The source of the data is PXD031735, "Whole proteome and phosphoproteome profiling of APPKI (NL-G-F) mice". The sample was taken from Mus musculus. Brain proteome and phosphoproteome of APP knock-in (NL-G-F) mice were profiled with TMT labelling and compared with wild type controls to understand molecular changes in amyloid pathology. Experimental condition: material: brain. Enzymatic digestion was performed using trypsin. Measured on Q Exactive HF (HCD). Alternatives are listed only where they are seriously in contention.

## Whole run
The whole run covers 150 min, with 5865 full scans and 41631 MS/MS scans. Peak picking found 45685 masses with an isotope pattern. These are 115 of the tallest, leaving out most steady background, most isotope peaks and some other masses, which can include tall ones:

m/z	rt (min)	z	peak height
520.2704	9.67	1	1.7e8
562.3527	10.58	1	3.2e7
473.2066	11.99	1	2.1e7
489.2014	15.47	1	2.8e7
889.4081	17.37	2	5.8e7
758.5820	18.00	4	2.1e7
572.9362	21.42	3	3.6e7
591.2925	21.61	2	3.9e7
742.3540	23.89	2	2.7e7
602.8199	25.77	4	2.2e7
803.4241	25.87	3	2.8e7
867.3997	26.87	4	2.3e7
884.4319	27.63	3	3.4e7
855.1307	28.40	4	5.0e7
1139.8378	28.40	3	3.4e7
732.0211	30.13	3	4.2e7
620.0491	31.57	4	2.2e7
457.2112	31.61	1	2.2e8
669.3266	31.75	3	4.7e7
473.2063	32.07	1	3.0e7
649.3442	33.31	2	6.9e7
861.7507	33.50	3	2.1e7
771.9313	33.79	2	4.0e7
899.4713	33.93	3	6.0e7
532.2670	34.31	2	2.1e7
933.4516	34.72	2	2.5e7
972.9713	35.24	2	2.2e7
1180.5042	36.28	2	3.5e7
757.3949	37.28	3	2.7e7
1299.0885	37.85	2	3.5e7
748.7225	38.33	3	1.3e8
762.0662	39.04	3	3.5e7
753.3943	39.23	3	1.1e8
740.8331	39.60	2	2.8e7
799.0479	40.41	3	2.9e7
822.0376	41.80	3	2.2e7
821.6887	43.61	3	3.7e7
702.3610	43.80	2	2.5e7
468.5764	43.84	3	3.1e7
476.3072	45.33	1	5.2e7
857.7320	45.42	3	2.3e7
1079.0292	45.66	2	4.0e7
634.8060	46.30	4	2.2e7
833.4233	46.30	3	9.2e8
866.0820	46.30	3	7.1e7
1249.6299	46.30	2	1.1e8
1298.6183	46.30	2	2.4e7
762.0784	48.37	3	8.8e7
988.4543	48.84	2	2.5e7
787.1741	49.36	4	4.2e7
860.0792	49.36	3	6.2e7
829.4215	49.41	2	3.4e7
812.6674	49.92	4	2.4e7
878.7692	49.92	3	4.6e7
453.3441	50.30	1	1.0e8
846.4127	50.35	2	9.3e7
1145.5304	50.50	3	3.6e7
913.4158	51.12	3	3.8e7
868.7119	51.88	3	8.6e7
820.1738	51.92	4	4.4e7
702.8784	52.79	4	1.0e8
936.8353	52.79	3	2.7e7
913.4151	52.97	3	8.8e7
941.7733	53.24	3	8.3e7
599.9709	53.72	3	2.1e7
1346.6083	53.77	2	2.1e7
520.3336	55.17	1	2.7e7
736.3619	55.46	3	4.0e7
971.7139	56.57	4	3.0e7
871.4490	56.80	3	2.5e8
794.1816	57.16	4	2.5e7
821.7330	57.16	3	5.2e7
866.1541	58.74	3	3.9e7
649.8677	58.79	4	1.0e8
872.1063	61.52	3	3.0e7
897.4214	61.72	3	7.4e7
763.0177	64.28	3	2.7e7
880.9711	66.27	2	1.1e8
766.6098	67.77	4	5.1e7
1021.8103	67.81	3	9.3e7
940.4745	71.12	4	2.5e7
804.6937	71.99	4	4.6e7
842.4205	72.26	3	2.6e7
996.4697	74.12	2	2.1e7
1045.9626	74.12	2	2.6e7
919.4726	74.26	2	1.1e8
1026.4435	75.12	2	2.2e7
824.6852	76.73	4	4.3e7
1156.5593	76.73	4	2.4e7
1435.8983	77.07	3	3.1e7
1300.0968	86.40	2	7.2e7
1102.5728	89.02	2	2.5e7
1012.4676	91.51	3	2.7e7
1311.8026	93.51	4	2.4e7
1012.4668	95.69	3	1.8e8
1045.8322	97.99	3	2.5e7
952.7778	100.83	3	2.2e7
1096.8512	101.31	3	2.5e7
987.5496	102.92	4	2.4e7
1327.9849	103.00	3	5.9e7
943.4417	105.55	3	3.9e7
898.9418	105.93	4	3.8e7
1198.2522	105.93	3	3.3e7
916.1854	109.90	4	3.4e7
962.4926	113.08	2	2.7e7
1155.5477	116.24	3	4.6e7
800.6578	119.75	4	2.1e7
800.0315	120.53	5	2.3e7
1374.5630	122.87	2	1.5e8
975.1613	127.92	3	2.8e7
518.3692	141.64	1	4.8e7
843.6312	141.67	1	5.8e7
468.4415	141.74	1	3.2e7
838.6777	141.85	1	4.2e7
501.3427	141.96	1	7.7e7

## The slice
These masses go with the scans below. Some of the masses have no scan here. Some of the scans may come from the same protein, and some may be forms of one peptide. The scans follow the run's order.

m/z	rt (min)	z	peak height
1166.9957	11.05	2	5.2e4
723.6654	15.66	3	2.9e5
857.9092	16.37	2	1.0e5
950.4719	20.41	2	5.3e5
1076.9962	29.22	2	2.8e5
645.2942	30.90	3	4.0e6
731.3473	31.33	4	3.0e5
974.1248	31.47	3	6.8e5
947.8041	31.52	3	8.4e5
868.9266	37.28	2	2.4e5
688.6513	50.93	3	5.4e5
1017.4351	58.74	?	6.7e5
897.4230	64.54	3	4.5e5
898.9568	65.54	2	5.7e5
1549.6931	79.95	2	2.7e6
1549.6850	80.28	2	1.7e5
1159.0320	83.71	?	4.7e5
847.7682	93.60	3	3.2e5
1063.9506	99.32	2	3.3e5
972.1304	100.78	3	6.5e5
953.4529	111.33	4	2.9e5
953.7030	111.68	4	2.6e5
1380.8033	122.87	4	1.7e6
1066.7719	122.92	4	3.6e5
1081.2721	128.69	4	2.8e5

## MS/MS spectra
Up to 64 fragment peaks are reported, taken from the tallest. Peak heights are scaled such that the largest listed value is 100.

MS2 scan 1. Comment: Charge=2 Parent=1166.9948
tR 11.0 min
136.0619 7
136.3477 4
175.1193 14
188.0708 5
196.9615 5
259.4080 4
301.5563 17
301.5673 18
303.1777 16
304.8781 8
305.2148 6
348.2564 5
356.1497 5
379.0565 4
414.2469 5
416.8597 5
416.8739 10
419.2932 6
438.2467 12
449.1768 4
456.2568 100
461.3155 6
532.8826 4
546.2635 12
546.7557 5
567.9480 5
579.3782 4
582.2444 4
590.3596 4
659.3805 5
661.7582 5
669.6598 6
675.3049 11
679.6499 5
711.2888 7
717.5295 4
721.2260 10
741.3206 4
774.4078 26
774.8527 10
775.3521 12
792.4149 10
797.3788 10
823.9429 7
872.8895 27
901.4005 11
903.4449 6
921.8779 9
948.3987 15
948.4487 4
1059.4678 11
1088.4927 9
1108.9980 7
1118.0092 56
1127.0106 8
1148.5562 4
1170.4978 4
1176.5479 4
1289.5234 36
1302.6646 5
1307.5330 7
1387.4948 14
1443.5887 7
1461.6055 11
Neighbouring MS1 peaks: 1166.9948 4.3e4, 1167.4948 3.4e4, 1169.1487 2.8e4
Rank 1: (+304.21)-RES(+79.97)DESGESAPEEGGEGAR (prob. 95%)
From: Autophagy-related protein 9A (Atg9a, Q68FE2)
Fragment matches:
175.1193,y1
303.1777,y3
305.2148,intact tag
461.3155,b1
546.2635,y6
590.3596,b2
659.3805,b3-H3PO4
675.3049,y7
774.4078,b4-H3PO4
901.4005,y9
903.4449,b5-H3PO4
1059.4678,y11
1118.0092,prec-H3PO4²⁺
1170.4978,y12-H2O
1176.5479,b8-H3PO4
1443.5887,y15-H2O
1461.6055,y15

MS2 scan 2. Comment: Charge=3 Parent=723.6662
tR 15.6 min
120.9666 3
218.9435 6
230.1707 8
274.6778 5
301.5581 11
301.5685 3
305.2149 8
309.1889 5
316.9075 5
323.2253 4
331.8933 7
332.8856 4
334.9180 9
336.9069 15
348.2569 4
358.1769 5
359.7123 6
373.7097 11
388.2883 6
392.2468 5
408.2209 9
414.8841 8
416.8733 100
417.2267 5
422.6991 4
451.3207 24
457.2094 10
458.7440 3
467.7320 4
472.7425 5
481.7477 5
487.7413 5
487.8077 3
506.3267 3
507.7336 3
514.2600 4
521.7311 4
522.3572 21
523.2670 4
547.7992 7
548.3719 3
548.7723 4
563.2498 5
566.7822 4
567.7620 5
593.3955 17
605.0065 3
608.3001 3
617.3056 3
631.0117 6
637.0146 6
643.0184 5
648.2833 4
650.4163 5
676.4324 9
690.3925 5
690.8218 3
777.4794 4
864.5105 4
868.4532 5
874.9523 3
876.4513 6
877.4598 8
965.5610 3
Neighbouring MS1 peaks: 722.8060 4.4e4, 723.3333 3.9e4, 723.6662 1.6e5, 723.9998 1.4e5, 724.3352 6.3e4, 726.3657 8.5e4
Rank 1: (+304.21)-SRS(+79.97)ES(+79.97)ETSTM(+15.99)AAK(+304.21) (prob. 35%); else (+304.21)-SRS(+79.97)ESETS(+79.97)TM(+15.99)AAK(+304.21) (prob. 25%); else (+304.21)-SRS(+79.97)ESET(+79.97)STM(+15.99)AAK(+304.21) (prob. 20%); else (+304.21)-SRS(+79.97)ESETST(+79.97)M(+15.99)AAK(+304.21) (prob. 15%)
The fragments leave the site open.
From: Protein ARK2N (Ark2n, Q8BH50)
Fragment matches, taking the likeliest candidate:
274.6778,b2²⁺
305.2149,intact tag
309.1889,b3-H3PO4²⁺
358.1769,b3²⁺
373.7097,b4-H3PO4²⁺
392.2468,b1
422.6991,b4²⁺
451.3207,y1
457.2094,b5-H3PO4²⁺
521.7311,b6-H3PO4²⁺
522.3572,y2
593.3955,y3
676.4324,y4-CH4SO
777.4794,y5-CH4SO
864.5105,y6-CH4SO
965.5610,y7-CH4SO

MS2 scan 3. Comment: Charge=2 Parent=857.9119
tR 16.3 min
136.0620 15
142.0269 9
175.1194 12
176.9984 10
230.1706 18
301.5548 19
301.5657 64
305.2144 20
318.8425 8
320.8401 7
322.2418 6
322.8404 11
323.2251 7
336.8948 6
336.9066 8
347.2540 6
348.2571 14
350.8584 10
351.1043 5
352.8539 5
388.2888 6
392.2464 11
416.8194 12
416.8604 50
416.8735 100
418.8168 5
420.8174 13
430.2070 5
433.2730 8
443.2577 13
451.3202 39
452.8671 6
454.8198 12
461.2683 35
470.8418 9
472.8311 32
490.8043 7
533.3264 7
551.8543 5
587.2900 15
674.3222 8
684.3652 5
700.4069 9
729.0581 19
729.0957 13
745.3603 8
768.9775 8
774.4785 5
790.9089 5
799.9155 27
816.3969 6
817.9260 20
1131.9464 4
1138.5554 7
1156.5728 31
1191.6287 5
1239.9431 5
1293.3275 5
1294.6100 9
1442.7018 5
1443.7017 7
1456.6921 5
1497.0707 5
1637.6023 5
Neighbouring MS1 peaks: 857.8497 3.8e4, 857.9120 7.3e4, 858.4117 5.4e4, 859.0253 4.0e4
Rank 1: (+304.21)-SS(+79.97)PGSVAASPSGGGGR (prob. 90%)
From: Oxysterol-binding protein-related protein 10 (Osbpl10, S4R1M9)
Fragment matches:
175.1194,y1
305.2144,intact tag
392.2464,b1
461.2683,b2-H3PO4
587.2900,y7
674.3222,y8
745.3603,y9
816.3969,y10
1138.5554,y14-H2O
1156.5728,y14
1294.6100,b11-H2O

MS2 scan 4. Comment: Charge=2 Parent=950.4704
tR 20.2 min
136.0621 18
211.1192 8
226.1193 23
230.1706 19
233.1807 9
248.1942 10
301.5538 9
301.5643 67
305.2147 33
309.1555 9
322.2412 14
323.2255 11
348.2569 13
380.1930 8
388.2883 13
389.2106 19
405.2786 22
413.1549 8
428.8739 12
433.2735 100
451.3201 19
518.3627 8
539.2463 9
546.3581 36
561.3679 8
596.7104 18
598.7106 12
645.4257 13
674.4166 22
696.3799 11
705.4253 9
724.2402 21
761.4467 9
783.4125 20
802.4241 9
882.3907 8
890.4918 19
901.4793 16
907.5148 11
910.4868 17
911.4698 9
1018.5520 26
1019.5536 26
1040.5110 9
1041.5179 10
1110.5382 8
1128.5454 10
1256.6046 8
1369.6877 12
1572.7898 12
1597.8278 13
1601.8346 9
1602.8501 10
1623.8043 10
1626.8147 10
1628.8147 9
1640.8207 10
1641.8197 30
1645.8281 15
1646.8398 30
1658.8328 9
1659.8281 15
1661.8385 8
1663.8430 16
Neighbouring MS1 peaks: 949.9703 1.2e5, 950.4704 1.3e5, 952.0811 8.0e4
Rank 1: (+304.21)-QLQSEQPQTAAARS(+79.97) with an M+1 precursor (prob. 70%); else (+304.21)-QLQSEQPQT(+79.97)AAARS with an M+1 precursor (prob. 5%)
The fragments leave the site open.
From: V-type proton ATPase subunit H (Atp6v1h, Q8BVE3), if the peptide is right
Fragment matches, taking the likeliest candidate:
305.2147,intact tag
405.2786,a1
413.1549,y3
433.2735,b1
518.3627,a2
546.3581,b2
674.4166,b3
761.4467,b4
783.4125,y8-H3PO4
890.4918,b5
911.4698,y9-H3PO4
1018.5520,b6
1019.5536,b6+i
1040.5110,y10-H3PO4
1041.5179,y10-H3PO4+i

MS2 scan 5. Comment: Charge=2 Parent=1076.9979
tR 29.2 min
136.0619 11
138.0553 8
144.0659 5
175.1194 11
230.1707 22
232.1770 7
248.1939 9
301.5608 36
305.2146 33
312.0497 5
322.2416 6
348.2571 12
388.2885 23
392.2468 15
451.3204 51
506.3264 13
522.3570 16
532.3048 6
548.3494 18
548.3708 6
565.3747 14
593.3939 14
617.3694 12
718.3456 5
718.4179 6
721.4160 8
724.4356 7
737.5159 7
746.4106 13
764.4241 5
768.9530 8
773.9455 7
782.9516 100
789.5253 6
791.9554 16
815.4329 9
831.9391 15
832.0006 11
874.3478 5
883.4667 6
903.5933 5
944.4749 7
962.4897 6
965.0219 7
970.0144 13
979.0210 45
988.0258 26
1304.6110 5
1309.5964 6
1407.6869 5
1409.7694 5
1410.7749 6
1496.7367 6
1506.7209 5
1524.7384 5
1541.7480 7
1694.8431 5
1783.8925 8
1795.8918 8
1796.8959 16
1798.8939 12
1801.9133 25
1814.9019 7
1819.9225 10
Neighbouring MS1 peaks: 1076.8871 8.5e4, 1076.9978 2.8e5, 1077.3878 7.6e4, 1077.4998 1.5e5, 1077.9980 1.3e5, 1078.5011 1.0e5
Rank 1: (+304.21)-SRSES(+79.97)ETS(+79.97)TMAAK(+304.21) (prob. 20%); else (+304.21)-SRS(+79.97)ESETS(+79.97)TMAAK(+304.21) (prob. 15%); else (+304.21)-SRSES(+79.97)ET(+79.97)STMAAK(+304.21) (prob. 10%); else (+304.21)-SRSES(+79.97)ETST(+79.97)MAAK(+304.21) (prob. 10%)
The fragments leave the site open.
From: Protein ARK2N (Ark2n, Q8BH50), if the peptide is right
Fragment matches, taking the likeliest candidate:
305.2146,intact tag
392.2468,b1
451.3204,y1
522.3570,y2
548.3494,b2
593.3939,y3
617.3694,b3-H2O
724.4356,y4
746.4106,b4-H2O
764.4241,b4
962.4897,b6-H3PO4

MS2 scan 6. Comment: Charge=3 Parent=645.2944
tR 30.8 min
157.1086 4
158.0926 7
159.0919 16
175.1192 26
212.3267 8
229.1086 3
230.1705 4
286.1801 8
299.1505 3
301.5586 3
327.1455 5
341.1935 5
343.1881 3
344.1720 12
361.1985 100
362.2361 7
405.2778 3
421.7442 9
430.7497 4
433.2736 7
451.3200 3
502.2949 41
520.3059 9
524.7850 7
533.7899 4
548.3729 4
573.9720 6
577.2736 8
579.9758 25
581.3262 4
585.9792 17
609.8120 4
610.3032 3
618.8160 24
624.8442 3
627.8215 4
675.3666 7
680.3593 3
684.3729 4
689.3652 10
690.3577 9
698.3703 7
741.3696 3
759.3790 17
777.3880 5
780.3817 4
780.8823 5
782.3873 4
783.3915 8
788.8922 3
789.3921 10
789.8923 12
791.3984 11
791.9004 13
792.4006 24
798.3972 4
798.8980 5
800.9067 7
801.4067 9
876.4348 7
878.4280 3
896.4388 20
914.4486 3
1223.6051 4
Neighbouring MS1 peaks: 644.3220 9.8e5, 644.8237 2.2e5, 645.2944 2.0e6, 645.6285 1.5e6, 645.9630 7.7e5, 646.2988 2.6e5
Rank 1: (+304.21)-GAS(+79.97)PSRHS(+79.97)ISEWR (prob. 60%); else (+304.21)-GAS(+79.97)PS(+79.97)RHSISEWR (prob. 35%)
The fragments leave the site open.
From: Membrane-associated phosphatidylinositol transfer protein 2 (Pitpnm2, Q6ZPQ6)
Fragment matches, taking the likeliest candidate:
157.1086,y1-H2O
158.0926,y1-NH3
159.0919,imm W
175.1192,y1
341.1935,PSR internal
343.1881,y2-H2O
344.1720,y2-NH3
361.1985,y2
362.2361,b1
405.2778,a2
421.7442,b6-H3PO4²⁺
433.2736,b2
502.2949,b3-H3PO4
577.2736,y4
618.8160,y10-H3PO4²⁺
690.3577,y5
759.3790,y6-H3PO4
896.4388,y7-H3PO4

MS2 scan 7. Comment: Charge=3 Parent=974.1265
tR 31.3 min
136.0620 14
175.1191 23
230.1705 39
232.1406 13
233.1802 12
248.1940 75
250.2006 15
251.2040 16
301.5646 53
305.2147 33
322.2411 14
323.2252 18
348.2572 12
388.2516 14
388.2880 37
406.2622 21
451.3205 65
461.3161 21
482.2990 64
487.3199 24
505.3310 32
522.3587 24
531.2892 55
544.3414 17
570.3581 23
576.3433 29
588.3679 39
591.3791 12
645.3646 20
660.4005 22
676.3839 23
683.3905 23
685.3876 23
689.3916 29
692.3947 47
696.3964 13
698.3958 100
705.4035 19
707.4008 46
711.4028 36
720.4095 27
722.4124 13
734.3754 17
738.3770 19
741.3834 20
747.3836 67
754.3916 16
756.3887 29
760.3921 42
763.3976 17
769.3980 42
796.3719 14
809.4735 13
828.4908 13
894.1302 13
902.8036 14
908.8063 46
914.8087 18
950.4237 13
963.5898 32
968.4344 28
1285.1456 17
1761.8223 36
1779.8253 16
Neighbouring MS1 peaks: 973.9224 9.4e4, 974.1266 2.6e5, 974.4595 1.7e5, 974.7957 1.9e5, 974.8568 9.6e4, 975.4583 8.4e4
Rank 1: (+304.21)-RDS(+79.97)SESQLASTES(+79.97)DK(+304.21)PTTGR (prob. 15%); else (+304.21)-RDS(+79.97)S(+79.97)ESQLASTESDK(+304.21)PTTGR (prob. 15%); else (+304.21)-RDS(+79.97)SES(+79.97)QLASTESDK(+304.21)PTTGR (prob. 15%); else (+304.21)-RDS(+79.97)SESQLAS(+79.97)TESDK(+304.21)PTTGR (prob. 10%)
The fragments leave the site open.
From: Protein ARK2N (Ark2n, Q8BH50), if the peptide is right
Fragment matches, taking the likeliest candidate:
175.1191,y1
232.1406,y2
305.2147,intact tag
461.3161,b1
482.2990,y6²⁺
531.2892,y5
576.3433,b2
645.3646,b3-H3PO4
963.5898,y6

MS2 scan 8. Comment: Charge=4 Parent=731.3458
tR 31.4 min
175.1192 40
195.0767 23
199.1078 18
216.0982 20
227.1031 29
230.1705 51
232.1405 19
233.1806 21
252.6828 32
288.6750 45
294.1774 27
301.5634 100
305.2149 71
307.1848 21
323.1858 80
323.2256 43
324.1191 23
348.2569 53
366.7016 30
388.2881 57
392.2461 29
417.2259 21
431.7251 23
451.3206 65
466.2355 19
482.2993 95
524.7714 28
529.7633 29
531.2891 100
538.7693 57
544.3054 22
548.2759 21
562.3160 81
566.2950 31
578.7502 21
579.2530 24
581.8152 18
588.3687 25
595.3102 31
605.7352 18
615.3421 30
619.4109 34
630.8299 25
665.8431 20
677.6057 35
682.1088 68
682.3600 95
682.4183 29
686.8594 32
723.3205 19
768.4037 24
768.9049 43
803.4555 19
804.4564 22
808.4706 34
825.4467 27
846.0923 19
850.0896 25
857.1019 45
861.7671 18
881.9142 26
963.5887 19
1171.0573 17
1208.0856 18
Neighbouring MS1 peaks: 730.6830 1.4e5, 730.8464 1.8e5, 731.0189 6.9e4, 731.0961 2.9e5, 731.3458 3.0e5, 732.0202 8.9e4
Rank 1: (+304.21)-RDS(+79.97)SESQLASTES(+79.97)DK(+304.21)PTTGR with an M+2 precursor (prob. 40%); else (+304.21)-RDS(+79.97)SESQLAS(+79.97)TESDK(+304.21)PTTGR with an M+2 precursor (prob. 25%); else (+304.21)-RDS(+79.97)SESQLAST(+79.97)ESDK(+304.21)PTTGR with an M+2 precursor (prob. 20%)
The fragments leave the site open.
From: Protein ARK2N (Ark2n, Q8BH50)
Fragment matches, taking the likeliest candidate:
175.1192,y1
232.1405,y2
288.6750,b2²⁺
305.2149,intact tag
323.1858,b3-H3PO4²⁺
366.7016,b4-H3PO4²⁺
482.2993,y6²⁺
531.2891,y5
538.7693,b7-H3PO4²⁺
578.7502,b7-H2O²⁺
579.2530,b7-H2O²⁺+i
595.3102,b8-H3PO4²⁺
630.8299,b9-H3PO4²⁺
768.4037,y12-H3PO4²⁺
768.9049,y12-H3PO4²⁺+i
963.5887,y6

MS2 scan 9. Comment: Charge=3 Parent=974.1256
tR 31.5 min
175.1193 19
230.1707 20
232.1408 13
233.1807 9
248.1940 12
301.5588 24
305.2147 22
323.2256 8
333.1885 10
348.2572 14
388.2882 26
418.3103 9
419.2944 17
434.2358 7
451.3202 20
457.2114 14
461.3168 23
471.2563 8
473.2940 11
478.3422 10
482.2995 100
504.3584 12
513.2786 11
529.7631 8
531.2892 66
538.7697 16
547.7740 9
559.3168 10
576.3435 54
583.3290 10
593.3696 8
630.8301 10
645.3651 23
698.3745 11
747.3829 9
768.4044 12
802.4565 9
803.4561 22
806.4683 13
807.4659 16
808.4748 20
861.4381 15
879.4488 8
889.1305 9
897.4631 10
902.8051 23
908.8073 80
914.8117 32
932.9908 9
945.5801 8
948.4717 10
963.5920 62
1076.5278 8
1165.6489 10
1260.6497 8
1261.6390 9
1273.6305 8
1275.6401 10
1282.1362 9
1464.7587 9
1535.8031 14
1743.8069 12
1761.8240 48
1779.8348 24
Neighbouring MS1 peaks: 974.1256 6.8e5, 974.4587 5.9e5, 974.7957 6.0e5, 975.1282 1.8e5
Rank 1: (+304.21)-RDSSES(+79.97)QLAS(+79.97)TESDK(+304.21)PTTGR (prob. 70%); else (+304.21)-RDS(+79.97)SESQLAS(+79.97)TESDK(+304.21)PTTGR (prob. 10%); else (+304.21)-RDSS(+79.97)ESQLAS(+79.97)TESDK(+304.21)PTTGR (prob. 5%); else (+304.21)-RDSSES(+79.97)QLAST(+79.97)ESDK(+304.21)PTTGR (prob. 5%)
The fragments leave the site open.
From: Protein ARK2N (Ark2n, Q8BH50)
Fragment matches, taking the likeliest candidate:
175.1193,y1
232.1408,y2
305.2147,intact tag
333.1885,y3
434.2358,y4
461.3168,b1
473.2940,y6-H2O²⁺
482.2995,y6²⁺
513.2786,y5-H2O
531.2892,y5
538.7697,b7-H3PO4²⁺
559.3168,b2-NH3
576.3435,b2
583.3290,y8²⁺
630.8301,b9-H3PO4²⁺
645.3651,b3-H2O
698.3745,y10²⁺
768.4044,y12-H3PO4²⁺
861.4381,b5-H2O
879.4488,b5
945.5801,y6-H2O
948.4717,b6-H3PO4
963.5920,y6
1076.5278,b7-H3PO4
1165.6489,y8
1260.6497,b9-H3PO4
1464.7587,y11-H3PO4
1535.8031,y12-H3PO4

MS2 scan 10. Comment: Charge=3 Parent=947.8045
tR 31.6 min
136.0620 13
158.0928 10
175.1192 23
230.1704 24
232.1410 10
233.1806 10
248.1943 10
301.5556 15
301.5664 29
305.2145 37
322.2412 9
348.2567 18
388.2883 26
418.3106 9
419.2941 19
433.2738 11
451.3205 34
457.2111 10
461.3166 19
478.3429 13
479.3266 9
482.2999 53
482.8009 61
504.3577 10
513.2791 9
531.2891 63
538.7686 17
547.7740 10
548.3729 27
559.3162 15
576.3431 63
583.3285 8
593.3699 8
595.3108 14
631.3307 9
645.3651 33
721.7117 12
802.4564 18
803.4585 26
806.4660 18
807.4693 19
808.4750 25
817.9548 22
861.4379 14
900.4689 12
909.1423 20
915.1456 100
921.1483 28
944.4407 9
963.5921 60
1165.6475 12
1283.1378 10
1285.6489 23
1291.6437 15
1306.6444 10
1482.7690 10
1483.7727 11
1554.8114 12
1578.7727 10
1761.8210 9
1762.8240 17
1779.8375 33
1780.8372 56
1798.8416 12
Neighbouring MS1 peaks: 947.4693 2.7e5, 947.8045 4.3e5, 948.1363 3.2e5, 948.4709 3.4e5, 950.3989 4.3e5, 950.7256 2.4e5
Rank 1: (+304.21)-RDS(+79.97)SESQLASTESDK(+304.21)PTTGR with an M+1 precursor (prob. 60%); else (+304.21)-RDSS(+79.97)ESQLASTESDK(+304.21)PTTGR with an M+1 precursor (prob. 30%); else (+304.21)-RDSSES(+79.97)QLASTESDK(+304.21)PTTGR with an M+1 precursor (prob. 10%)
The fragments leave the site open.
From: Protein ARK2N (Ark2n, Q8BH50)
Fragment matches, taking the likeliest candidate:
158.0928,y1-NH3
175.1192,y1
232.1410,y2
305.2145,intact tag
461.3166,b1
482.2999,y6²⁺
482.8009,y6²⁺+i
513.2791,y5-H2O
531.2891,y5
538.7686,b7-H3PO4²⁺
559.3162,b2-NH3
576.3431,b2
583.3285,y8²⁺
595.3108,b8-H3PO4²⁺
645.3651,b3-H3PO4
861.4379,b5-H3PO4
963.5921,y6
1165.6475,y8
1482.7690,y11
1483.7727,y11+i
1779.8375,b14-H3PO4
1780.8372,b14-H3PO4+i

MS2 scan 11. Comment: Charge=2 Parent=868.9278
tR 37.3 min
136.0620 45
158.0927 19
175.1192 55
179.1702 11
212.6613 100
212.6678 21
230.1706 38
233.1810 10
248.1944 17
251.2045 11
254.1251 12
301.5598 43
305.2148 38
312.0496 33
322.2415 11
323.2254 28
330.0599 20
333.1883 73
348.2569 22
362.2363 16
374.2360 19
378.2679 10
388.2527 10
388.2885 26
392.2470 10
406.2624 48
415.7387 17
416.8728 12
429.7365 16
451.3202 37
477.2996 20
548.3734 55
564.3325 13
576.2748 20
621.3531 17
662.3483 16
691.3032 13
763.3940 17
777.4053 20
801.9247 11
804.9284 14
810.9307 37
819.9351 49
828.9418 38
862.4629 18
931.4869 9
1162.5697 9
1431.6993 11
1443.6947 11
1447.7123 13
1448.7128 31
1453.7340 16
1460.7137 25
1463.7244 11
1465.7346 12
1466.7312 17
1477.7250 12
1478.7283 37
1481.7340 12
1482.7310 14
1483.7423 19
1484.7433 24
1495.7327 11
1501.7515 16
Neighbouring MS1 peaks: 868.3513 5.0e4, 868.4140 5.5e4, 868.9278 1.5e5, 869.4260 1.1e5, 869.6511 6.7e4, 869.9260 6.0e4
Rank 1: (+304.21)-TASGSS(+79.97)VTSLEGTR (prob. 80%); else (+304.21)-TASGS(+79.97)SVTSLEGTR (prob. 20%)
The fragments leave the site open.
From: Protein NDRG1 (Ndrg1, Q62433)
Fragment matches, taking the likeliest candidate:
158.0927,y1-NH3
175.1192,y1
305.2148,intact tag
333.1883,y3
378.2679,a1
406.2624,b1
477.2996,b2
564.3325,b3
621.3531,b4
662.3483,y6
763.3940,y7
777.4053,b6-H3PO4
819.9351,prec-H3PO4²⁺
862.4629,y8
931.4869,y9-H3PO4
1162.5697,y12-H3PO4

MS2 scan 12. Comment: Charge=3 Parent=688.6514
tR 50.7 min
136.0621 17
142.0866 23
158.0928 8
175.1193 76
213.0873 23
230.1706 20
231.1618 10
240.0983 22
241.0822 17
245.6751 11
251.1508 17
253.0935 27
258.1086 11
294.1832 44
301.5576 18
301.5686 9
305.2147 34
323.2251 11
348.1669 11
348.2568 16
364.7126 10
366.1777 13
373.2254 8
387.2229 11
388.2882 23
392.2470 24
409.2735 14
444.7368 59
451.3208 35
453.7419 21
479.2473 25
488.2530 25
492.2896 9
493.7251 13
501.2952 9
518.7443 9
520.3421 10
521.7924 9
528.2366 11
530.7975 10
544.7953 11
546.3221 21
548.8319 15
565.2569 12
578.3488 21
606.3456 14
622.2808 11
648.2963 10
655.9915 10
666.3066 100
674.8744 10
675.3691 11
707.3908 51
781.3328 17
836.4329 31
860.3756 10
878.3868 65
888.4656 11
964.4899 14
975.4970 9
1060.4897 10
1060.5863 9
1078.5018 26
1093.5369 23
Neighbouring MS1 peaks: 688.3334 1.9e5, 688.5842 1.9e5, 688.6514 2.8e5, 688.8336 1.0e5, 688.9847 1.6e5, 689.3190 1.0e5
Rank 1: (+304.21)-RGS(+79.97)WDSLPDTSSTDR (prob. 99%)
From: Leucine rich adaptor protein 1 (Lurap1, Q9D6I9)
Fragment matches:
158.0928,y1-NH3
175.1193,y1
213.0873,PD internal
231.1618,b1²⁺
294.1832,b3-H3PO4²⁺
305.2147,intact tag
387.2229,b4-H3PO4²⁺
444.7368,b5-H3PO4²⁺
488.2530,b6-H3PO4²⁺
493.7251,b5²⁺
528.2366,b6-H2O²⁺
544.7953,b7-H3PO4²⁺
565.2569,y5
648.2963,y6-H2O
655.9915,prec-H3PO4³⁺
666.3066,y6
781.3328,y7
860.3756,y8-H2O
878.3868,y8
888.4656,b5-H3PO4
975.4970,b6-H3PO4
1060.4897,y10-H2O
1078.5018,y10

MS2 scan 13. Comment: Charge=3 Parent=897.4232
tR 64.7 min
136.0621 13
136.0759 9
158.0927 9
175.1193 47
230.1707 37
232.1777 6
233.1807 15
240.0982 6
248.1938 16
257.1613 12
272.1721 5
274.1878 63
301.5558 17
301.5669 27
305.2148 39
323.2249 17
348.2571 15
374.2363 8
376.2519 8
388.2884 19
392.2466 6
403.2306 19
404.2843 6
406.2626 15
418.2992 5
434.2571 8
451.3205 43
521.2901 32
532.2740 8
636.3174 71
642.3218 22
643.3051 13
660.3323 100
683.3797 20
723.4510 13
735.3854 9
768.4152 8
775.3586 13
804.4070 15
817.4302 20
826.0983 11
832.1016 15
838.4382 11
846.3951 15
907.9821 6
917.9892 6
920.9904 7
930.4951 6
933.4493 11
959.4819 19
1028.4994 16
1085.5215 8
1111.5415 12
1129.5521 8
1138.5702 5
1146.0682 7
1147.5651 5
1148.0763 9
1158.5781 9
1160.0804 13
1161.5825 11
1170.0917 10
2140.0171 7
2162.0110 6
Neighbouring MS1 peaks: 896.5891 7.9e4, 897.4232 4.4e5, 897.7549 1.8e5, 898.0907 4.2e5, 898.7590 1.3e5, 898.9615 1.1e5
Rank 1: (+304.21)-TDDVS(+79.97)EK(+304.21)TS(+79.97)LADQEEVR (prob. 95%)
From: Phospholipid-transporting ATPase IA (Atp8a1, P70704)
Fragment matches:
158.0927,y1-NH3
175.1193,y1
257.1613,y2-NH3
274.1878,y2
305.2148,intact tag
403.2306,y3
406.2626,b1
521.2901,b2
532.2740,y4
636.3174,b3
642.3218,y5-H2O
643.3051,y5-NH3
660.3323,y5
683.3797,b7-H3PO4²⁺
735.3854,b4
775.3586,y6
804.4070,b5-H3PO4
846.3951,y7
933.4493,b6-H3PO4
959.4819,y8
1028.4994,y9-H3PO4
1129.5521,y10-H3PO4

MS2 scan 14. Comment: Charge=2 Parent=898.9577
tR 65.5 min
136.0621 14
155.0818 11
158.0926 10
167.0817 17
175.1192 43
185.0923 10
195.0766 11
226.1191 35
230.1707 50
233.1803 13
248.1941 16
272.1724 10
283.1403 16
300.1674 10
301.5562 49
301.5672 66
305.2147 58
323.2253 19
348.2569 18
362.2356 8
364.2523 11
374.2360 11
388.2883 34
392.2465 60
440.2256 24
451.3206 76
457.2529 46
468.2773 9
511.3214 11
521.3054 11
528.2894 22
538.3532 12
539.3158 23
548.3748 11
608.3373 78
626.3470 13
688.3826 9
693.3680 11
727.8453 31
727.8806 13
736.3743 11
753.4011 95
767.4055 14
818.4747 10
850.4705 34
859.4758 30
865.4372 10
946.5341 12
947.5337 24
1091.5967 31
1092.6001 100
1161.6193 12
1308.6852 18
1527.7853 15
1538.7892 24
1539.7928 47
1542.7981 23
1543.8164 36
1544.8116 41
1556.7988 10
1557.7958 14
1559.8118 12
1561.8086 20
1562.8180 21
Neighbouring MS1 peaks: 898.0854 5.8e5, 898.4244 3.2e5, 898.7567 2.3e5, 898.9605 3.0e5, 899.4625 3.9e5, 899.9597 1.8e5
Rank 1: (+304.21)-SFS(+79.97)PLQPGAAPQGR (prob. 99%)
From: Autophagy-related protein 9A (Atg9a, Q68FE2)
Fragment matches:
158.0926,y1-NH3
175.1192,y1
226.1191,PGA internal
283.1403,QPG internal
305.2147,intact tag
364.2523,a1
392.2465,b1
440.2256,y4-NH3
457.2529,y4
511.3214,a2
521.3054,b2-H2O
528.2894,y5
539.3158,b2
608.3373,b3-H3PO4
736.3743,y8-NH3
753.4011,y8
818.4747,b5-H3PO4
946.5341,b6-H3PO4
1091.5967,y11

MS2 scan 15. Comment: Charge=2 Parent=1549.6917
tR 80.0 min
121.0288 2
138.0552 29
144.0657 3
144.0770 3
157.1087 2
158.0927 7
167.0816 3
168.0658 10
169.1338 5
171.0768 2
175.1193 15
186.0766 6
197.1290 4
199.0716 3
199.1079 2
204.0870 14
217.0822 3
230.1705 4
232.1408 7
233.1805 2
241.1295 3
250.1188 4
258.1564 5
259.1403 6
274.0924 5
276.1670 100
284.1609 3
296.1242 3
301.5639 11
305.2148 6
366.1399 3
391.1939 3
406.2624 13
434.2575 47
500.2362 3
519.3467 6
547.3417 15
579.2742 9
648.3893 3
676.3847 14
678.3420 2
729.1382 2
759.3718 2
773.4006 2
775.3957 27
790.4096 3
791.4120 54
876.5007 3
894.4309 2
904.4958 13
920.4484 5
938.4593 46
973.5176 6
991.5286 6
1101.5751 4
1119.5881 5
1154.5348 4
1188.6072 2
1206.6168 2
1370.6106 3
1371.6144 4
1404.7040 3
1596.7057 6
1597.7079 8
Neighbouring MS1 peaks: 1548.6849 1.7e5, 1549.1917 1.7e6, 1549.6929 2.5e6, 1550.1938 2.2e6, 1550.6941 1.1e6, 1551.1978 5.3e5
Rank 1: (+304.21)-EIEDLSQSQS(+79.97)PESETDYPVSTDTR with an M+1 precursor (prob. 95%)
From: Neurobeachin (Nbea, Q9EPN1)
Fragment matches:
157.1087,y1-H2O
158.0927,y1-NH3
169.1338,PV-CO internal
175.1193,y1
197.1290,PV internal
199.0716,ES-H2O internal
217.0822,ES internal
258.1564,y2-H2O
259.1403,y2-NH3
276.1670,y2
284.1609,PVS internal
305.2148,intact tag
391.1939,y3
406.2624,a1
434.2575,b1
500.2362,PVSTD internal
519.3467,a2
547.3417,b2
579.2742,y5
648.3893,a3
676.3847,b3
678.3420,y6
773.4006,b4-H2O
775.3957,y7
791.4120,b4
876.5007,a5
904.4958,b5
920.4484,y8-H2O
938.4593,y8
973.5176,b6-H2O
991.5286,b6
1101.5751,b7-H2O
1119.5881,b7
1154.5348,y10
1188.6072,b8-H2O
1206.6168,b8
1370.6106,y12
1371.6144,y12+i
1596.7057,y14
1597.7079,y14+i

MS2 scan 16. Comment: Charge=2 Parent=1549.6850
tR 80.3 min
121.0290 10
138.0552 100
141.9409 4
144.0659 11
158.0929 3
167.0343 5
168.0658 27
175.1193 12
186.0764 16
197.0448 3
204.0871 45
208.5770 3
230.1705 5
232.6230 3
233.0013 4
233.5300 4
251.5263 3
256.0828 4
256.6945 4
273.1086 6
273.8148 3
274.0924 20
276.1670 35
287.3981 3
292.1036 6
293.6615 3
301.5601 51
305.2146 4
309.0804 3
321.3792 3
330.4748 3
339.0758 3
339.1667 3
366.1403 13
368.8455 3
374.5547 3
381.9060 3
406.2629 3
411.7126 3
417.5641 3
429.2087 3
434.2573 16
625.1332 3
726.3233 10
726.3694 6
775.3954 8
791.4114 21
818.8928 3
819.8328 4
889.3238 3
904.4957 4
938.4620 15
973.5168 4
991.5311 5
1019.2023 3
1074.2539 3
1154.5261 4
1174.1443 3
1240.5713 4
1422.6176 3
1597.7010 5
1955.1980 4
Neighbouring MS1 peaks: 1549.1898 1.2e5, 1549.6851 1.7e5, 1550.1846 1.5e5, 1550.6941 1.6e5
Rank 1: (+304.21)-EIEDLSQSQS(+79.97)PESETDYPVSTDTR with an M+1 precursor (prob. 30%); else (+304.21)-EIEDLSQS(+79.97)QSPESETDYPVSTDTR with an M+1 precursor (prob. 20%); else (+304.21)-EIEDLSQS(+79.97)Q(+0.98)SPESETDYPVSTDTR (prob. 15%); else (+304.21)-EIEDLSQ(+0.98)S(+79.97)QSPESETDYPVSTDTR (prob. 10%)
From: Neurobeachin (Nbea, Q9EPN1), if the peptide is right
Fragment matches, taking the likeliest candidate:
158.0929,y1-NH3
175.1193,y1
276.1670,y2
305.2146,intact tag
406.2629,a1
434.2573,b1
775.3954,y7
791.4114,b4
904.4957,b5
938.4620,y8
973.5168,b6-H2O
991.5311,b6
1154.5261,y10

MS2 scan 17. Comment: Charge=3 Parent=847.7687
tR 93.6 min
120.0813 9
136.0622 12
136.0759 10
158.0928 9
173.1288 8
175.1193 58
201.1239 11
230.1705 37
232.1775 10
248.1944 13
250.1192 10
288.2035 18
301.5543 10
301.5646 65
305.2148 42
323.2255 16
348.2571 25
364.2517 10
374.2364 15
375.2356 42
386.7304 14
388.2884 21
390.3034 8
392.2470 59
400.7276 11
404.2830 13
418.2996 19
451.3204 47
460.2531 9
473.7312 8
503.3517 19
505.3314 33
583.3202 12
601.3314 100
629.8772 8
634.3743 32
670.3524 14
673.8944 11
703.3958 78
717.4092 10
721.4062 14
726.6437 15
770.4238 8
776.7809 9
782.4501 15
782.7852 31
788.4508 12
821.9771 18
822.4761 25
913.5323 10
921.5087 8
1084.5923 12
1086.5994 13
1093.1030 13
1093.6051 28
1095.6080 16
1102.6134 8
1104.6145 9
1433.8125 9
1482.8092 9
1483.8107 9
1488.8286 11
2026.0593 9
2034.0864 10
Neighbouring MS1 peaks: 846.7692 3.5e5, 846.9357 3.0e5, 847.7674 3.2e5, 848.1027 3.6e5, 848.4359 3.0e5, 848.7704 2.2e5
Rank 1: (+304.21)-SLES(+79.97)PLSSGK(+304.21)VS(+79.97)PESIR (prob. 95%)
From: Protein turtle homolog B (Igsf9b, E9PZ19)
Fragment matches:
158.0928,y1-NH3
175.1193,y1
288.2035,y2
305.2148,intact tag
364.2517,a1
375.2356,y3
392.2470,b1
505.3314,b2
583.3202,y5-H2O
601.3314,y5
629.8772,y9-H3PO4²⁺
634.3743,b3
670.3524,y6-H3PO4
703.3958,b4-H3PO4
821.9771,y13-H3PO4²⁺
822.4761,y13-H3PO4²⁺+i
913.5323,b6-H3PO4

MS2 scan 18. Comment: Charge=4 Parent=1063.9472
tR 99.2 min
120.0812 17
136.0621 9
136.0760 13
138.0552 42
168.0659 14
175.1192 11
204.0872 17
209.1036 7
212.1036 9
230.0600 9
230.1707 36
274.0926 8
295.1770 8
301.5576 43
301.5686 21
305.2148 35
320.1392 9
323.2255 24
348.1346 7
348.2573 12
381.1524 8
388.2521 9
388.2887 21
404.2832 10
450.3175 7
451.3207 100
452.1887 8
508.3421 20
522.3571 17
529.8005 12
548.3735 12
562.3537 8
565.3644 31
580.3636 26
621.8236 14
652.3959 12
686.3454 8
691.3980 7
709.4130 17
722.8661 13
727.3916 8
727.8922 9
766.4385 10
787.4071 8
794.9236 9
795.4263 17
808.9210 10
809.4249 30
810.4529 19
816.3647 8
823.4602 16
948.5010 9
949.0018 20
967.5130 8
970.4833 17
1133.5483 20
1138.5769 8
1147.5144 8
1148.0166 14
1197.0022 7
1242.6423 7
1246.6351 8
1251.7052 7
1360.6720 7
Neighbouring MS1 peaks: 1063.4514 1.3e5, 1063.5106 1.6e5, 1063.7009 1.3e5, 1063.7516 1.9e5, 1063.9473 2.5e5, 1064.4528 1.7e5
Rank 1: (+304.21)-M(+15.99)QS(+79.97)IARDS(+79.97)DEGSEEEFFDAHENLYC(+57.02)TEEK(+304.21) with an M+2 precursor (prob. 25%); else (+304.21)-M(+15.99)QS(+79.97)IARDSDEGS(+79.97)EEEFFDAHENLYC(+57.02)TEEK(+304.21) with an M+2 precursor (prob. 20%); else (+304.21)-M(+15.99)QSIARDS(+79.97)DEGS(+79.97)EEEFFDAHENLYC(+57.02)TEEK(+304.21) with an M+2 precursor (prob. 20%); else (+304.21)-M(+15.99)Q(+0.98)SIARDS(+79.97)DEGS(+79.97)EEEFFDAHENLYC(+57.02)TEEK(+304.21) with an M+1 precursor (prob. 15%)
From: Membrane-associated phosphatidylinositol transfer protein 2 (Pitpnm2, Q6ZPQ6)
Fragment matches, taking the likeliest candidate:
120.0812,imm F
136.0760,imm Y
305.2148,intact tag
381.1524,HEN internal
451.3207,y1
452.1887,AHEN internal
562.3537,y2-H2O
580.3636,y2
691.3980,y3-H2O
709.4130,y3
810.4529,y4
970.4833,y5
1133.5483,y6
1246.6351,y7
1360.6720,y8

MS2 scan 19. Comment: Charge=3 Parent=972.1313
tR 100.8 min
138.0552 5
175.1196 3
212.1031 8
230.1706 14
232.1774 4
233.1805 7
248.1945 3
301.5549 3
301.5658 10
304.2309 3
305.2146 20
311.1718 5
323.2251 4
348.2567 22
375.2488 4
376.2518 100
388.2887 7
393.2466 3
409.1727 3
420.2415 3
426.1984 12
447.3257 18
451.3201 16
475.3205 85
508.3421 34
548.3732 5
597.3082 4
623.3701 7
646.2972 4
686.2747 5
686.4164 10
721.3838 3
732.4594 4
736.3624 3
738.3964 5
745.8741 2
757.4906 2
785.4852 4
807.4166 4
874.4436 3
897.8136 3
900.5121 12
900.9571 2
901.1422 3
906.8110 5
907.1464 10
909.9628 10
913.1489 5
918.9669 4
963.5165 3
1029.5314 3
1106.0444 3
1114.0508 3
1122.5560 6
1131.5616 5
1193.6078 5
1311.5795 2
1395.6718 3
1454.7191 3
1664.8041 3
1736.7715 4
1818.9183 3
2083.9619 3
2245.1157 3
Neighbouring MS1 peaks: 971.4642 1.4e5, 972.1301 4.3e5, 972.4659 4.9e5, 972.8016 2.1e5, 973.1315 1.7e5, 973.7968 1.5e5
Rank 1: (+304.21)-AVPNVDAGS(+79.97)IISDTERS(+79.97)DDGK(+304.21) (prob. 95%)
From: Neurobeachin (Nbea, Q9EPN1)
Fragment matches:
212.1031,PN internal
305.2146,intact tag
311.1718,VPN internal
348.2567,a1
376.2518,b1
426.1984,PNVD internal
447.3257,a2
451.3201,y1
475.3205,b2
508.3421,y2
597.3082,y8-H3PO4²⁺
623.3701,y3
646.2972,y8²⁺
686.4164,b4
738.3964,y4
757.4906,a5
785.4852,b5
807.4166,y5-H3PO4
900.5121,b6
963.5165,y6-H3PO4
1193.6078,y8-H3PO4
1395.6718,y10-H3PO4

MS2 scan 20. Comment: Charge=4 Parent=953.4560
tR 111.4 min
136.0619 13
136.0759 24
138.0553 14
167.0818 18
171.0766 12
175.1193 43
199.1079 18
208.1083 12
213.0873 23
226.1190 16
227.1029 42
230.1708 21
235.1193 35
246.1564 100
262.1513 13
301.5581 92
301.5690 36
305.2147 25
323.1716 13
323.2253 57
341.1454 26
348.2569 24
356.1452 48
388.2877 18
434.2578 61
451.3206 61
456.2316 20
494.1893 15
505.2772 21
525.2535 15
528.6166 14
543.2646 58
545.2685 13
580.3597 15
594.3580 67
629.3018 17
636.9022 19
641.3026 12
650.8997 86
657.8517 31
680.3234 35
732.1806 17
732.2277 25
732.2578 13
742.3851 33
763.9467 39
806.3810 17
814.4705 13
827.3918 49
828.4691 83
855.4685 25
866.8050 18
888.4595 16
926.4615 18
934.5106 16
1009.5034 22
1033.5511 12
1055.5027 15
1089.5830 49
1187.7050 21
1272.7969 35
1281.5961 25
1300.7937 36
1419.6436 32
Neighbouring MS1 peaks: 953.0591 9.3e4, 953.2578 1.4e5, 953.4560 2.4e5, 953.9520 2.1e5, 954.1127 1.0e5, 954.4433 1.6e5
Rank 1: (+304.21)-TRPTILGSGLPEEPDQSLS(+79.97)S(+79.97)PEEVFHSGHSR (prob. 50%); else (+304.21)-TRPTILGSGLPEEPDQS(+79.97)LSS(+79.97)PEEVFHSGHSR (prob. 35%); else (+304.21)-TRPTILGSGLPEEPDQS(+79.97)LS(+79.97)SPEEVFHSGHSR (prob. 5%)
The fragments leave the site open.
From: Early estrogen-induced gene 1 protein (Eeig1, Q78T81)
Fragment matches, taking the likeliest candidate:
175.1193,y1
262.1513,y2
305.2147,intact tag
341.1454,PDQ internal
356.1452,PEE internal
456.2316,y4
525.2535,y5-H2O
543.2646,y5
594.3580,b9²⁺
641.3026,y11²⁺
650.8997,b10²⁺
680.3234,y6
763.9467,b12²⁺
827.3918,y7
828.4691,b13²⁺
926.4615,y8
934.5106,b15²⁺
1055.5027,y9
1089.5830,b18-H2O²⁺
1187.7050,b9
1272.7969,a10
1281.5961,y11
1300.7937,b10

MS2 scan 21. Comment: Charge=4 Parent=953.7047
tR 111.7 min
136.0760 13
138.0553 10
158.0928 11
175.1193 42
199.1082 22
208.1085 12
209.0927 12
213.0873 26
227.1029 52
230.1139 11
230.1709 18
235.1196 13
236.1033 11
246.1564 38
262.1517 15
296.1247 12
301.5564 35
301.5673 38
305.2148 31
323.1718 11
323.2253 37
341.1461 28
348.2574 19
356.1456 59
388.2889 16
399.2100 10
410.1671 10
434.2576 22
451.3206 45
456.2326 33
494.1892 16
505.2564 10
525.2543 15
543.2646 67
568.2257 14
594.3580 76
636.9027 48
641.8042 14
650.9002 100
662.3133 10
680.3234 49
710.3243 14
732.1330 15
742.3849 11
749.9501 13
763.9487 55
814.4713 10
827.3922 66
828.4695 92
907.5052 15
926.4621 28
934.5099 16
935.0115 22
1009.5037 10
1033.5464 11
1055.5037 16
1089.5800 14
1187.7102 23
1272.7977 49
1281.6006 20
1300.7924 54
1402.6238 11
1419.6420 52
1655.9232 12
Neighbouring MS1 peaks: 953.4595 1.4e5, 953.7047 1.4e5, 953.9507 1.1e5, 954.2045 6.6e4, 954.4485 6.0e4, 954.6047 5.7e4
Rank 1: (+304.21)-TRPTILGSGLPEEPDQSLS(+79.97)S(+79.97)PEEVFHSGHSR with an M+1 precursor (prob. 55%); else (+304.21)-TRPTILGSGLPEEPDQS(+79.97)LSS(+79.97)PEEVFHSGHSR with an M+1 precursor (prob. 30%); else (+304.21)-TRPTILGSGLPEEPDQS(+79.97)LS(+79.97)SPEEVFHSGHSR with an M+1 precursor (prob. 10%)
The fragments leave the site open.
From: Early estrogen-induced gene 1 protein (Eeig1, Q78T81)
Fragment matches, taking the likeliest candidate:
158.0928,y1-NH3
175.1193,y1
199.1082,PT internal
209.0927,PE-H2O internal
213.0873,PD internal
227.1029,PE internal
262.1517,y2
305.2148,intact tag
341.1461,PDQ internal
356.1456,PEE internal
399.2100,y3
456.2326,y4
525.2543,y5-H2O
543.2646,y5
568.2257,PEEPD internal
594.3580,b9²⁺
650.9002,b10²⁺
662.3133,y6-H2O
680.3234,y6
763.9487,b12²⁺
827.3922,y7
828.4695,b13²⁺
926.4621,y8
934.5099,b15²⁺
935.0115,b15²⁺+i
1033.5464,b17-NH3²⁺
1055.5037,y9
1187.7102,b9
1272.7977,a10
1281.6006,y11
1300.7924,b10
1655.9232,b13

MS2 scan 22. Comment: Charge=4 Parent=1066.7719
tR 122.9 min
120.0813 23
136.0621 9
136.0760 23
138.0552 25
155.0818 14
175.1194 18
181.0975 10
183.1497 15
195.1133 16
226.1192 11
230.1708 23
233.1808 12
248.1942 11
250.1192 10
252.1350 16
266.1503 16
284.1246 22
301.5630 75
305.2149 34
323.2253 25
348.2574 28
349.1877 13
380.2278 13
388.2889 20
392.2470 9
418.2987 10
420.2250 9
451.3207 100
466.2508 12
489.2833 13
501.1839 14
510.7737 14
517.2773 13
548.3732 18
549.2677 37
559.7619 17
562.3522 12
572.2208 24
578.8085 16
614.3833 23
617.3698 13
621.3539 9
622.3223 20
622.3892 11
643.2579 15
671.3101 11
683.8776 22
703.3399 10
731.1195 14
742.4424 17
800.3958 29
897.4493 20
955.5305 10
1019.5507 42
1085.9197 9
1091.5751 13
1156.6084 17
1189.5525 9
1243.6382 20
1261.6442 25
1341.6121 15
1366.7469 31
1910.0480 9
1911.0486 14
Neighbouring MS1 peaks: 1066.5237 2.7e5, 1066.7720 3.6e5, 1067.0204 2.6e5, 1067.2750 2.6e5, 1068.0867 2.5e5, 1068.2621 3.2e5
Rank 1: (+304.21)-RSS(+79.97)SSSAAAST(+79.97)PPPGPPAPADPLGYLPLHGGYQYK(+304.21) with an M+1 precursor (prob. 20%); else (+304.21)-RSSSSS(+79.97)AAAST(+79.97)PPPGPPAPADPLGYLPLHGGYQYK(+304.21) with an M+1 precursor (prob. 15%); else (+304.21)-RS(+79.97)SSSSAAAST(+79.97)PPPGPPAPADPLGYLPLHGGYQYK(+304.21) with an M+1 precursor (prob. 15%); else (+304.21)-RSSSS(+79.97)SAAAST(+79.97)PPPGPPAPADPLGYLPLHGGYQYK(+304.21) with an M+1 precursor (prob. 15%)
The fragments leave the site open.
From: Putative RNA-binding protein 15B (Rbm15b, Q6PHZ5), if the peptide is right
Fragment matches, taking the likeliest candidate:
136.0760,imm Y
252.1350,PPG internal
266.1503,PPA internal
284.1246,PAD internal
305.2149,intact tag
349.1877,PPPG internal
420.2250,PGPPA internal
451.3207,y1
510.7737,b8-H3PO4²⁺
517.2773,PPGPPA internal
549.2677,PPAPAD internal
559.7619,b8²⁺
578.8085,y7²⁺
614.3833,y2
617.3698,b3-H3PO4
683.8776,y9²⁺
742.4424,y3
955.5305,y14²⁺
1019.5507,y6
1091.5751,b9-H3PO4
1156.6084,y7
1189.5525,b9
1366.7469,y9
1910.0480,y14
1911.0486,y14+i

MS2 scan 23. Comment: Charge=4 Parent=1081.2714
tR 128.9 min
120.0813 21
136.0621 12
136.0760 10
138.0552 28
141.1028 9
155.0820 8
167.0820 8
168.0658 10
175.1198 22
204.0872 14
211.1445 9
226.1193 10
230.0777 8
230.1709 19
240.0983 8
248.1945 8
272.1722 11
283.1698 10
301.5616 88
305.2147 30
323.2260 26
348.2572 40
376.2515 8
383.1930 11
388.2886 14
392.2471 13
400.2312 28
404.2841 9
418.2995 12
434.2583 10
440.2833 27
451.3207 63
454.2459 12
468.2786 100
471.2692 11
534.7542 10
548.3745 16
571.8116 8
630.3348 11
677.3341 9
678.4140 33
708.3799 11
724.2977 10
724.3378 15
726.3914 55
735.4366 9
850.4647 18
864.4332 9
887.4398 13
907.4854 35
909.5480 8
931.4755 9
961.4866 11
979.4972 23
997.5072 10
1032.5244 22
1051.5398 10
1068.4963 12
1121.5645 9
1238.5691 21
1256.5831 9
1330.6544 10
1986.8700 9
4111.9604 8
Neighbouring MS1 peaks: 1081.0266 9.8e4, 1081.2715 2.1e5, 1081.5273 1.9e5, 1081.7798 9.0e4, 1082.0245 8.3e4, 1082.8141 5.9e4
Rank 1: (+304.21)-YPLGDGC(+57.02)STLLADVLQTHNTVFQEHAAPSS(+79.97)PGTAPAGR with an M+2 precursor (prob. 60%); else (+304.21)-YPLGDGC(+57.02)STLLADVLQTHNTVFQEHAAPS(+79.97)SPGTAPAGR with an M+2 precursor (prob. 20%)
The fragments leave the site open.
From: Membrane-associated phosphatidylinositol transfer protein 2 (Pitpnm2, Q6ZPQ6), if the peptide is right
Fragment matches, taking the likeliest candidate:
120.0813,imm F
136.0760,imm Y
175.1198,y1
226.1193,PAG internal
230.0777,GDG internal
305.2147,intact tag
383.1930,PLGD internal
400.2312,y4
440.2833,a1
454.2459,y5-NH3
468.2786,b1
471.2692,y5
678.4140,b3
708.3799,y8-H2O
726.3914,y8
735.4366,b4
850.4647,b5
907.4854,b6
979.4972,y11-H3PO4
1121.5645,y13-H3PO4

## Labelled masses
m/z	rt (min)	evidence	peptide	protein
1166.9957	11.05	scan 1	(+304.21)-RES(+79.97)DESGESAPEEGGEGAR	Atg9a
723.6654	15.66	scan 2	(+304.21)-SRS(+79.97)ES(+79.97)ETSTM(+15.99)AAK(+304.21) (site uncertain)	Ark2n
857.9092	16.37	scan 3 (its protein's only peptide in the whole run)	(+304.21)-SS(+79.97)PGSVAASPSGGGGR	Osbpl10 (rests on one peptide)
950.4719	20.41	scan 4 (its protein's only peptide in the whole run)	(+304.21)-QLQSEQPQTAAARS(+79.97) with an M+1 precursor (uncertain)	Atp6v1h, if the peptide is right (rests on one peptide)
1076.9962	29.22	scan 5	(+304.21)-SRSES(+79.97)ETS(+79.97)TMAAK(+304.21) (only a guess)	Ark2n, if the peptide is right
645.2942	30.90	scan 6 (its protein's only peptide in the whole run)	(+304.21)-GAS(+79.97)PSRHS(+79.97)ISEWR (site uncertain)	Pitpnm2 (rests on one peptide)
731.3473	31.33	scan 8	(+304.21)-RDS(+79.97)SESQLASTES(+79.97)DK(+304.21)PTTGR with an M+2 precursor (site uncertain)	Ark2n
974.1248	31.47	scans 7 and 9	(+304.21)-RDSSES(+79.97)QLAS(+79.97)TESDK(+304.21)PTTGR (site uncertain)	Ark2n
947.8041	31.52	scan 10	(+304.21)-RDS(+79.97)SESQLASTESDK(+304.21)PTTGR with an M+1 precursor (site uncertain)	Ark2n
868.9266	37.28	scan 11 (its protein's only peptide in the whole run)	(+304.21)-TASGSS(+79.97)VTSLEGTR (site uncertain)	Ndrg1 (rests on one peptide)
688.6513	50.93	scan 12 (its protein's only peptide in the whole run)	(+304.21)-RGS(+79.97)WDSLPDTSSTDR	Lurap1 (rests on one peptide)
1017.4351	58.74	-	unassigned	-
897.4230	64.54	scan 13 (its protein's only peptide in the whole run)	(+304.21)-TDDVS(+79.97)EK(+304.21)TS(+79.97)LADQEEVR	Atp8a1 (rests on one peptide)
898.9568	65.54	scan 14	(+304.21)-SFS(+79.97)PLQPGAAPQGR	Atg9a
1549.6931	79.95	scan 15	(+304.21)-EIEDLSQSQS(+79.97)PESETDYPVSTDTR with an M+1 precursor	Nbea
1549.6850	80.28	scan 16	(+304.21)-EIEDLSQSQS(+79.97)PESETDYPVSTDTR with an M+1 precursor (only a guess)	Nbea, if the peptide is right
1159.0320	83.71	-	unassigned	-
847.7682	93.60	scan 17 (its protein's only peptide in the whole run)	(+304.21)-SLES(+79.97)PLSSGK(+304.21)VS(+79.97)PESIR	Igsf9b (rests on one peptide)
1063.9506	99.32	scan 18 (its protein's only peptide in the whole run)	(+304.21)-M(+15.99)QS(+79.97)IARDS(+79.97)DEGSEEEFFDAHENLYC(+57.02)TEEK(+304.21) with an M+2 precursor (modification uncertain)	Pitpnm2 (rests on one peptide)
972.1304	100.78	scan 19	(+304.21)-AVPNVDAGS(+79.97)IISDTERS(+79.97)DDGK(+304.21)	Nbea
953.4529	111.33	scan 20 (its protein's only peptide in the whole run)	(+304.21)-TRPTILGSGLPEEPDQSLS(+79.97)S(+79.97)PEEVFHSGHSR (site uncertain)	Eeig1 (rests on one peptide)
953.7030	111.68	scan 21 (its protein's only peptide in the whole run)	(+304.21)-TRPTILGSGLPEEPDQSLS(+79.97)S(+79.97)PEEVFHSGHSR with an M+1 precursor (site uncertain)	Eeig1 (rests on one peptide)
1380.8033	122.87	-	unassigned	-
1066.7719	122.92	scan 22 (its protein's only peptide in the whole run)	(+304.21)-RSS(+79.97)SSSAAAST(+79.97)PPPGPPAPADPLGYLPLHGGYQYK(+304.21) with an M+1 precursor (only a guess)	Rbm15b, if the peptide is right (rests on one peptide)
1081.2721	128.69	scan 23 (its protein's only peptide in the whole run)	(+304.21)-YPLGDGC(+57.02)STLLADVLQTHNTVFQEHAAPSS(+79.97)PGTAPAGR with an M+2 precursor (uncertain)	Pitpnm2, if the peptide is right (rests on one peptide)

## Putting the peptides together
- Scans 1 and 14: 2 peptides of Autophagy-related protein 9A (Atg9a, Q68FE2). These scans cover residues 654-667 and 733-751 of its 839 residues.
- Scans 2, 8, 9 and 10: 2 peptides of Protein ARK2N (Ark2n, Q8BH50). These scans cover residues 64-83 and 143-155 of its 245 residues. Scans 5 and 7 may belong here too.
- Scans 6 and 18: 2 peptides of Membrane-associated phosphatidylinositol transfer protein 2 (Pitpnm2, Q6ZPQ6). These scans cover residues 314-355 of its 1335 residues. Scan 23 may belong here too.
- Scans 15 and 19: 2 peptides of Neurobeachin (Nbea, Q9EPN1). These scans cover residues 992-1015 and 1241-1261 of its 2936 residues. Scan 16 may belong here too.